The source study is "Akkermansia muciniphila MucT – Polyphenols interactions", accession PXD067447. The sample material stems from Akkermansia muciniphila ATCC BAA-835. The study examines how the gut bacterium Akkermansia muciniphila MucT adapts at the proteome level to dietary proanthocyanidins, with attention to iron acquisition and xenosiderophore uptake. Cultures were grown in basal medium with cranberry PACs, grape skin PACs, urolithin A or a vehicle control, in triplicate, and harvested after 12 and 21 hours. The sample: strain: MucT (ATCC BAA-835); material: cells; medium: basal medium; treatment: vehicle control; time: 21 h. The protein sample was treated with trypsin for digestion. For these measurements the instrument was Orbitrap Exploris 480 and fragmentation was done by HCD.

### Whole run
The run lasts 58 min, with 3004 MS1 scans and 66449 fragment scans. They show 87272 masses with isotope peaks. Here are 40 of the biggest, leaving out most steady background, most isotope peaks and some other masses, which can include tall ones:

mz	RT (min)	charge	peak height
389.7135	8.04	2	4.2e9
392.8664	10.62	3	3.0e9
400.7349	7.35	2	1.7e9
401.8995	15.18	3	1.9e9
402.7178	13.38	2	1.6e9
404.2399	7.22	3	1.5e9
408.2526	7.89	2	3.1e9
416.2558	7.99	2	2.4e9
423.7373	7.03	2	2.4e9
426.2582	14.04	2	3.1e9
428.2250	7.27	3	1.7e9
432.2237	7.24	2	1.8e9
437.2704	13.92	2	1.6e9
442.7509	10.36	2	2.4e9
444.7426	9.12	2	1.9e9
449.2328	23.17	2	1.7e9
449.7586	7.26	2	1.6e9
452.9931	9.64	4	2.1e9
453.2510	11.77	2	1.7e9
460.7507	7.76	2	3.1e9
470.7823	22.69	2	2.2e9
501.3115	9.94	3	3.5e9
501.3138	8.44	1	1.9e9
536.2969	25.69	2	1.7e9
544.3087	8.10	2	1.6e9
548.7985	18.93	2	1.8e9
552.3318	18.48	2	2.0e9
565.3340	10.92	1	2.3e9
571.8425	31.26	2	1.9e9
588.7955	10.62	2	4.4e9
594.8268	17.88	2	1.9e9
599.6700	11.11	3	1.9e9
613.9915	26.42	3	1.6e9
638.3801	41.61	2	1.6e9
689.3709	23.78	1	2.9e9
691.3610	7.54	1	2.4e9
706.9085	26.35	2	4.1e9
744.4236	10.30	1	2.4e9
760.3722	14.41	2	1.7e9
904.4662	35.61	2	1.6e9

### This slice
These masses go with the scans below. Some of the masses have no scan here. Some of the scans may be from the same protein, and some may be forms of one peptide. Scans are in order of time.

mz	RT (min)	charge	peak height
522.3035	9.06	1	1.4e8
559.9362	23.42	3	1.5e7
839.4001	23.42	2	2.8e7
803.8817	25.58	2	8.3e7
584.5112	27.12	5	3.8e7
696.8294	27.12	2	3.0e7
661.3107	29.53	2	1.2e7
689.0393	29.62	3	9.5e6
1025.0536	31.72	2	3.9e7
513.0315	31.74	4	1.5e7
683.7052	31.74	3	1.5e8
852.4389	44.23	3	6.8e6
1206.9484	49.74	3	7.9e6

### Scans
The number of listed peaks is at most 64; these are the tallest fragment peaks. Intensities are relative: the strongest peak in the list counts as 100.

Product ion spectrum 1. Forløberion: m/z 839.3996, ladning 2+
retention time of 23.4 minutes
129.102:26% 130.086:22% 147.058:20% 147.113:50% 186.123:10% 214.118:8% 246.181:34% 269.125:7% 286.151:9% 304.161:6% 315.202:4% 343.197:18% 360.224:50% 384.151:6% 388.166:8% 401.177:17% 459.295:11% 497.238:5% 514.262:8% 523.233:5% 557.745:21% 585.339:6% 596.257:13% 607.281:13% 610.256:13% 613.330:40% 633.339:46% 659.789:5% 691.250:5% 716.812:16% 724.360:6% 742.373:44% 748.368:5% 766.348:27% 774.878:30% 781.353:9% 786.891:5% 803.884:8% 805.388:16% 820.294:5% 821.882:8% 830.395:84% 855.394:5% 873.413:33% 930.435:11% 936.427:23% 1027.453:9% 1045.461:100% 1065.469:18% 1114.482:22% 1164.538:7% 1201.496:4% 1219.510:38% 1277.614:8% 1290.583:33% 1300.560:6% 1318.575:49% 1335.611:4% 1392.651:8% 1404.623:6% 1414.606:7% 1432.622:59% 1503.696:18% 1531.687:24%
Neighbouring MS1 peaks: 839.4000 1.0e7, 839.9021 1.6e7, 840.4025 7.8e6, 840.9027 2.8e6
Labelled peaks: y1-H2O+ (129.102), y1-NH3+ (130.086), y1+ (147.113), int(VN-CO) (186.123), int(VN) (214.118), y2+ (246.181), b2-NH3+ (269.125), b2+ (286.151), y3-NH3+ (343.197), y3+ (360.224), b3-NH3+ (384.151), int(C(pam)VN) (388.166), b3+ (401.177), y4+ (459.295), b4-NH3+ (497.238), b4+ (514.262), b9++ (523.233), a5+ (585.339), b10++ (610.256), b5+ (613.330), y5+ (633.339), b11++ (659.789), b12++ (716.812), b6-H2O+ (724.360), b6+ (742.373), y6+ (748.368), b13++ (766.348), y13++ (774.878), y7+ (805.388), p-H2O++ (830.395), b7-H2O+ (855.394), b7+ (873.413), b8+ (930.435), y8+ (936.427), b9-H2O+ (1027.453), b9+ (1045.461), y9+ (1065.469), y10+ (1164.538), b10-H2O+ (1201.496), b10+ (1219.510), y11+ (1277.614), a11+ (1290.583), b11-H2O+ (1300.560), b11+ (1318.575), y12+ (1392.651), a12+ (1404.623), b12-H2O+ (1414.606), b12+ (1432.622), a13+ (1503.696), b13+ (1531.687)
Best hit: ERDLVEMGDC(pam)VNVK, 90%

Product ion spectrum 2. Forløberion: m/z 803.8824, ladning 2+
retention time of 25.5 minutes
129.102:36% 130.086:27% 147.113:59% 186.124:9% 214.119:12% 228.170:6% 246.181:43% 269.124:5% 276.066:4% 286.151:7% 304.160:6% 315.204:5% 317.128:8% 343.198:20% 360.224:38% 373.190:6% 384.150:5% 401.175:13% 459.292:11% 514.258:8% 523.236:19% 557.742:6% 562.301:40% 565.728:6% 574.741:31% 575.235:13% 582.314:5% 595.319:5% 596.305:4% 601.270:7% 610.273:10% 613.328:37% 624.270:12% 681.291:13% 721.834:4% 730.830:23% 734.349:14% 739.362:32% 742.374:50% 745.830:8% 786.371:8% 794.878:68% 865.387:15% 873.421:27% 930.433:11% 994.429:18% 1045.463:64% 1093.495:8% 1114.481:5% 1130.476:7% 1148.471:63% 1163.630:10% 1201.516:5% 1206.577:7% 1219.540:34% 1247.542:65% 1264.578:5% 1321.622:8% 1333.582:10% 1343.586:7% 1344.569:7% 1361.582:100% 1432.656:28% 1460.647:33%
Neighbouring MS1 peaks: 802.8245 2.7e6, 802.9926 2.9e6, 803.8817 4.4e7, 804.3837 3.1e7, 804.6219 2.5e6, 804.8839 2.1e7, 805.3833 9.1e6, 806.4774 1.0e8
Compared with scan 1, this peptide measures about 71.03 Da lighter. Shared peaks include that scan's b7+, b8+, b9+, b9++, y1+, y2+, y3+ and y4+. Shifted by that mass, divided by the ion's charge: scan 1's b10+ to 1148.471, b10++ to 574.741, b11+ to 1247.542, b11++ to 624.270, b12+ to 1361.582.
Labelled peaks: y1-H2O+ (129.102), y1-NH3+ (130.086), y1+ (147.113), int(VN-CO) (186.124), int(VN) (214.119), y2-H2O+ (228.170), y2+ (246.181), b2-NH3+ (269.124), int(GDC) (276.066), b2+ (286.151), int(CVN) (317.128), y3-NH3+ (343.198), y3+ (360.224), b3-NH3+ (384.150), b3+ (401.175), y4+ (459.292), b4+ (514.258), b9++ (523.236), y5+ (562.301), b10-H2O++ (565.728), b10++ (574.741), b5-H2O+ (595.319), b5-NH3+ (596.305), b5+ (613.328), b11++ (624.270), b12++ (681.291), b13-H2O++ (721.834), b13++ (730.830), y7+ (734.349), y13++ (739.362), b6+ (742.374), p-H2O++ (794.878), y8+ (865.387), b7+ (873.421), b8+ (930.433), y9+ (994.429), b9+ (1045.463), y10+ (1093.495), b10-H2O+ (1130.476), b10+ (1148.471), y11+ (1206.577), a11+ (1219.540), b11+ (1247.542), y12+ (1321.622), a12+ (1333.582), b12-H2O+ (1343.586), b12-NH3+ (1344.569), b12+ (1361.582), a13+ (1432.656), b13+ (1460.647)
Best hit: ERDLVEMGDCVNVK, 99%

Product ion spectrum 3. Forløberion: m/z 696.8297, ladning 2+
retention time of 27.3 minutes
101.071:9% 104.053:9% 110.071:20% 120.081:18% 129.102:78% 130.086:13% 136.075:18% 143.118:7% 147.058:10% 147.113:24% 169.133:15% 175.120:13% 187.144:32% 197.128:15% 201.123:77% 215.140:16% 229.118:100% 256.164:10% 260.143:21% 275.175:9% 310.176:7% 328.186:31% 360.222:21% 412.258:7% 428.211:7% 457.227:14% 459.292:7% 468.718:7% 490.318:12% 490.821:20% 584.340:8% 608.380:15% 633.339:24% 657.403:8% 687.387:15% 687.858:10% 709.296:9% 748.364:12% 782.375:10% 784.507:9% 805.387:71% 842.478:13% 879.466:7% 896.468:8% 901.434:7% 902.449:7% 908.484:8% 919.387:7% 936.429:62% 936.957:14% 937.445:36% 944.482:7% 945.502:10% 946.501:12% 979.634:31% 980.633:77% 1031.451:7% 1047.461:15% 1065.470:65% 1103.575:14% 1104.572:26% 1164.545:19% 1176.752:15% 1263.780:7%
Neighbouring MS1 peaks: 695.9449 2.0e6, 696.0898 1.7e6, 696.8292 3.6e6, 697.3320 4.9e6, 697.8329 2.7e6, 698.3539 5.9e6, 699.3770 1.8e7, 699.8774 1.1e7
Relative to scan 1, the neutral mass is about 285.14 Da lighter. Recurring here: scan 1's y3+, y4+, y5+, y6+, y7+, y8+, y9+ and y10+. Moved by the same mass: scan 1's b4+ to 229.118 (b2+ here), b5+ to 328.186 (b3+ here), b6+ to 457.227 (b4+ here).
Labelled peaks: M immonium (104.053), y1-H2O+ (129.102), y1-NH3+ (130.086), y1+ (147.113), a2+ (201.123), b2+ (229.118), b3-H2O+ (310.176), b3+ (328.186), y3+ (360.222), b4+ (457.227), y4+ (459.292), y8++ (468.718), y5+ (633.339), y6+ (748.364), y7+ (805.387), y8+ (936.429), y9-H2O+ (1047.461), y9+ (1065.470), y10+ (1164.545)
Best hit: DLVEMGDC(pam)VNVK, 90%

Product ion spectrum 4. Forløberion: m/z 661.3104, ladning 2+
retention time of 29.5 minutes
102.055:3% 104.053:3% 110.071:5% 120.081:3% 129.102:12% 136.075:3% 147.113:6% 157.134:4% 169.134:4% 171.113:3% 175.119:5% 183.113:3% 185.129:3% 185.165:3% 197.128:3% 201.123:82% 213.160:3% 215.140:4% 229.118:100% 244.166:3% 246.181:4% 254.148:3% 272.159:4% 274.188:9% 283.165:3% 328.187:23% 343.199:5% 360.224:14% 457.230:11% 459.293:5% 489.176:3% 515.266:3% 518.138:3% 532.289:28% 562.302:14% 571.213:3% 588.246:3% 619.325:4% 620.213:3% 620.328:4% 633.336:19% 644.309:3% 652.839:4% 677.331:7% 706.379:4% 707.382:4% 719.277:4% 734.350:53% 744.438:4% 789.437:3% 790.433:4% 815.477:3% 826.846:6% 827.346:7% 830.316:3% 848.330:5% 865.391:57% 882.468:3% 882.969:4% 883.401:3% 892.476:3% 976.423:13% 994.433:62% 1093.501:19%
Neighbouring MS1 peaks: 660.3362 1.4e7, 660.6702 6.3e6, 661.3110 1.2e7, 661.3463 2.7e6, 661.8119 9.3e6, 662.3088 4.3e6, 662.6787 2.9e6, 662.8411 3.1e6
Against scan 3, the neutral mass is about 71.04 Da lighter. The peaks in common include that scan's b2+, b3+, b4+, y1+, y3+ and y4+. Shifted by that mass: that scan's y5+ to 562.302, y6+ to 677.331, y7+ to 734.350, y8+ to 865.391, y9+ to 994.433.
Labelled peaks: E immonium (102.055), M immonium (104.053), y1-H2O+ (129.102), y1+ (147.113), int(LV-CO) (185.165), a2+ (201.123), int(LV) (213.160), b2+ (229.118), y2+ (246.181), b3+ (328.187), y3-NH3+ (343.199), y3+ (360.224), b4+ (457.230), y4+ (459.293), y5+ (562.302), y6+ (677.331), y7+ (734.350), y8+ (865.391), y9-H2O+ (976.423), y9+ (994.433), y10+ (1093.501)
Best hit: DLVEMGDCVNVK, 99%

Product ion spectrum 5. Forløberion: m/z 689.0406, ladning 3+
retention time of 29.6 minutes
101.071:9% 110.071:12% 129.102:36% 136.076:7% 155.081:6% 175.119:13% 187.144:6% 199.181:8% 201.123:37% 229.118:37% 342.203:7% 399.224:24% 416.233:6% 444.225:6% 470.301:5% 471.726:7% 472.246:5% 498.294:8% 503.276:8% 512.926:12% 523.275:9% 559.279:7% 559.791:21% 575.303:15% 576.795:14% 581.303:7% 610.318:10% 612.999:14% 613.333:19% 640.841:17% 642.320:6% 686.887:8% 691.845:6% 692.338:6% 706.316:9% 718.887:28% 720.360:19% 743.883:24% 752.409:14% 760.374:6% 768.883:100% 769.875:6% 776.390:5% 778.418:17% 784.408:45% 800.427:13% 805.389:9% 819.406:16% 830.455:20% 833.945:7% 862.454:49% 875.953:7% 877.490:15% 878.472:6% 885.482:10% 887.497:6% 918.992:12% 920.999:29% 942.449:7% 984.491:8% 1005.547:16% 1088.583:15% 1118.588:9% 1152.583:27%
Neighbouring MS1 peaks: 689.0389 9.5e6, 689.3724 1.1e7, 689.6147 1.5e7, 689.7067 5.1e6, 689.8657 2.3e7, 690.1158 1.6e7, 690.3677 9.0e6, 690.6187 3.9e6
Labelled peaks: H immonium (110.071), y1+ (175.119), a2+ (201.123), b2+ (229.118), b3+ (342.203), b4+ (399.224), int(MGVK) (416.233), a5+ (470.301), y8++ (471.726), y4+ (472.246), b5+ (498.294), y5+ (559.279), y16+++ (575.303), y10++ (576.795), y17+++ (612.999), y17+++ 13C (613.333), y11++ (640.841), y6-CH4SO+ (642.320), y13-CH4SO++ (686.887), y6+ (706.316), y13++ (718.887), y14-CH4SO++ (752.409), y14++ (784.408), y7+ (805.389), y16-CH4SO++ (830.455), y15++ (833.945), y16++ (862.454), y17++ (918.992), y8+ (942.449), y10-CH4SO+ (1088.583), y10+ (1152.583)
Best hit: DLIGVMGVKPIHVM(ox)SPAER, 90%

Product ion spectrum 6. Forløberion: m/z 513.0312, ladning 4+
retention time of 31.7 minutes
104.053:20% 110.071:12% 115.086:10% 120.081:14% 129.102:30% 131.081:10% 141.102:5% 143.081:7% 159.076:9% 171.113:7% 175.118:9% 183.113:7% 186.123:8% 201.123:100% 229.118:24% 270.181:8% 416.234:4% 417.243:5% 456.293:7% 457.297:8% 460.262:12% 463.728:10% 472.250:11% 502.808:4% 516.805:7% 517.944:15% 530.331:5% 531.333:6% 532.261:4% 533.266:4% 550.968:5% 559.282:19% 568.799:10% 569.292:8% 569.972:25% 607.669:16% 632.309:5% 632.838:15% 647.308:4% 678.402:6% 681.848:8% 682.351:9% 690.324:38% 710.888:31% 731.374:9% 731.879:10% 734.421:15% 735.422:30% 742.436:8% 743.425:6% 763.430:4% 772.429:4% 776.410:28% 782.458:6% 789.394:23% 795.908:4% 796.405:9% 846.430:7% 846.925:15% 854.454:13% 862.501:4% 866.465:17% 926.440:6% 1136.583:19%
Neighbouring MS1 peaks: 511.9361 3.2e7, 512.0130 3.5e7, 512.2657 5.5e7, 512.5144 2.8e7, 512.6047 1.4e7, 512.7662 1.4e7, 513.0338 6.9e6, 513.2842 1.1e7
Compared with scan 5, this peptide measures about 16.00 Da lighter. Shared peaks include scan 5's b2+, y1+, y4+ and y5+. Shifted by that mass, divided by the ion's charge: scan 5's y6+ to 690.324, y7+ to 789.394, y8+ to 926.440, y8++ to 463.728, y10+ to 1136.583.
Labelled peaks: M immonium (104.053), H immonium (110.071), int(IG) (171.113), y1+ (175.118), a2+ (201.123), b2+ (229.118), int(IGV) (270.181), int(MGVK) (416.234), y8++ (463.728), y4+ (472.250), y14+++ (517.944), y15+++ (550.968), y5+ (559.282), y10++ (568.799), y16+++ (569.972), y17+++ (607.669), y11++ (632.838), y6+ (690.324), y13++ (710.888), y14++ (776.410), y7+ (789.394), y16++ (854.454), y8+ (926.440), y10+ (1136.583)
Best hit: DLIGVMGVKPIHVMSPAER, 99%

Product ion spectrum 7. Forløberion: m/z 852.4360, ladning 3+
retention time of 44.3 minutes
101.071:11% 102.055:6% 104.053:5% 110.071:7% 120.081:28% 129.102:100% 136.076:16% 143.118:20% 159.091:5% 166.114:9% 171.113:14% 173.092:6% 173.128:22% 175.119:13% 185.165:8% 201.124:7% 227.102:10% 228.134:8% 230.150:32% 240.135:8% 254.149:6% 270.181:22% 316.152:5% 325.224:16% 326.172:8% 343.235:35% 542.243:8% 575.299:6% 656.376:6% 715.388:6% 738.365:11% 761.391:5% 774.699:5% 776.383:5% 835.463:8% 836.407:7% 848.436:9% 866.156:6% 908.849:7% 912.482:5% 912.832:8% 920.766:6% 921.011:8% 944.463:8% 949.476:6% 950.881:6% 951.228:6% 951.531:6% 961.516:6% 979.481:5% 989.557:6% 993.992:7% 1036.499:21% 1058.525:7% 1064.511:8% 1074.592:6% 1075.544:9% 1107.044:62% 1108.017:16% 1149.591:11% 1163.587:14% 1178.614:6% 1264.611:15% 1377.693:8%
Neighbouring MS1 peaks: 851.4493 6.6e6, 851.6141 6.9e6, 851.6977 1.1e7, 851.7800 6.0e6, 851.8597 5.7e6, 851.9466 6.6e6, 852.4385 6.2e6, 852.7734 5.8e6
Labelled peaks: E immonium (102.055), M immonium (104.053), F immonium (120.081), y1-H2O+ (129.102), b2+ (230.150), int(VTD) (316.152), b3-H2O+ (325.224), int(PEV) (326.172), b3+ (343.235), int(PEVTD) (542.243), y10++ (575.299), y19+++ (738.365), y14++ (836.407), y7+ (848.436), y16++ (944.463), y8+ (979.481), y17++ (993.992), y9+ (1036.499), y18++ (1058.525), y19++ (1107.044), y10+ (1149.591), y20++ (1163.587), b10+ (1178.614), y11+ (1264.611), y12+ (1377.693)
Best hit: TKLPEVTDFFIDLGMSKEEVEK, 99%

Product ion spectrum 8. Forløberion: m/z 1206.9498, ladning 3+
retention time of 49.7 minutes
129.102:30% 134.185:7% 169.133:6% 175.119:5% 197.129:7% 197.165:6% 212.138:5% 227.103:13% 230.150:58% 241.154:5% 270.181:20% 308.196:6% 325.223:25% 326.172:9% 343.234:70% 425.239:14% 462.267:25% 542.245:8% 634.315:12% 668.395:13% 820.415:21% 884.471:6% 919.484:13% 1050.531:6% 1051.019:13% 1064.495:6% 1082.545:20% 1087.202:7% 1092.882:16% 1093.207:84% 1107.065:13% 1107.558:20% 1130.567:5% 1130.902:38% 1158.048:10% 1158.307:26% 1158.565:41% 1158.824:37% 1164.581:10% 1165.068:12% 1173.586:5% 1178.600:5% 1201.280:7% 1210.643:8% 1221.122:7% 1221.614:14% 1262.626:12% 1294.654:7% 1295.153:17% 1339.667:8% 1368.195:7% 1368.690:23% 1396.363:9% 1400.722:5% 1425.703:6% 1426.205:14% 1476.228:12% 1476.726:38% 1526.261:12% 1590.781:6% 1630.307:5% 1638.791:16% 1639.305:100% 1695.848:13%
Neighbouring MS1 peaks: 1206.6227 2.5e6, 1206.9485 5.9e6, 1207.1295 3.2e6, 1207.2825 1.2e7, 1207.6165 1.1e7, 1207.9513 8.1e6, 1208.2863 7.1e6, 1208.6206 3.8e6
Against scan 7, this peptide measures about 1063.54 Da heavier. The peaks in common include scan 7's b2+, b3+ and b10+. Shifted by that mass, divided by the ion's charge: scan 7's y10++ to 1107.065 (y20++ here), y14++ to 1368.195 (y24++ here), y16++ to 1476.228 (y26++ here), y19++ to 1638.791 (y29++ here).
Labelled peaks: y1+ (175.119), b2-H2O+ (212.138), b2+ (230.150), b3-H2O+ (325.223), int(PEV) (326.172), b3+ (343.234), y4+ (462.267), int(PEVTD) (542.245), y6+ (634.315), b6+ (668.395), y8+ (820.415), b8+ (884.471), y9+ (919.484), y19++ (1050.531), y10+ (1082.545), y20++ (1107.065), y20++ 13C (1107.558), y30+++ (1130.567), y21++ (1164.581), b10+ (1178.600), p-NH3+++ (1201.280), y11+ (1210.643), y22++ (1221.122), y22++ 13C (1221.614), y23++ (1294.654), y23++ 13C (1295.153), y12+ (1339.667), y24++ (1368.195), y25++ (1425.703), y25++ 13C (1426.205), y26++ (1476.228), y26++ 13C (1476.726), y29-NH3++ (1630.307), y29++ (1638.791)
Best hit: TKLPEVTDFFIDLGMSKEEVEKYVSVGDSVTR, 99%

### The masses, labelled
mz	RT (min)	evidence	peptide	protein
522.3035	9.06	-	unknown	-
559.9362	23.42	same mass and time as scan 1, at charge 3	ERDLVEMGDC(pam)VNVK	Peptidase M42 family protein (B2UQG5)
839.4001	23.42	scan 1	ERDLVEMGDC(pam)VNVK	Peptidase M42 family protein (B2UQG5)
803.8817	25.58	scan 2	ERDLVEMGDCVNVK	Peptidase M42 family protein (B2UQG5)
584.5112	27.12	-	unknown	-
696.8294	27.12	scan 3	DLVEMGDC(pam)VNVK	Peptidase M42 family protein (B2UQG5)
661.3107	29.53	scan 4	DLVEMGDCVNVK	Peptidase M42 family protein (B2UQG5)
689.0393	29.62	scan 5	DLIGVMGVKPIHVM(ox)SPAER	Peptidase M42 family protein (B2UQG5)
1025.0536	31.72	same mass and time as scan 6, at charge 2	DLIGVMGVKPIHVMSPAER	Peptidase M42 family protein (B2UQG5)
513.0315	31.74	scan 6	DLIGVMGVKPIHVMSPAER	Peptidase M42 family protein (B2UQG5)
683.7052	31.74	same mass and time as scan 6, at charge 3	DLIGVMGVKPIHVMSPAER	Peptidase M42 family protein (B2UQG5)
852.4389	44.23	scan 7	TKLPEVTDFFIDLGMSKEEVEK	Peptidase M42 family protein (B2UQG5)
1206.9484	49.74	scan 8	TKLPEVTDFFIDLGMSKEEVEKYVSVGDSVTR	Peptidase M42 family protein (B2UQG5)

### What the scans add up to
- Scans 1, 2, 3, 4, 5, 6, 7 and 8: 5 peptides of Peptidase M42 family protein (Amuc_0867, B2UQG5). These scans cover residues 105-169 of its 382 residues.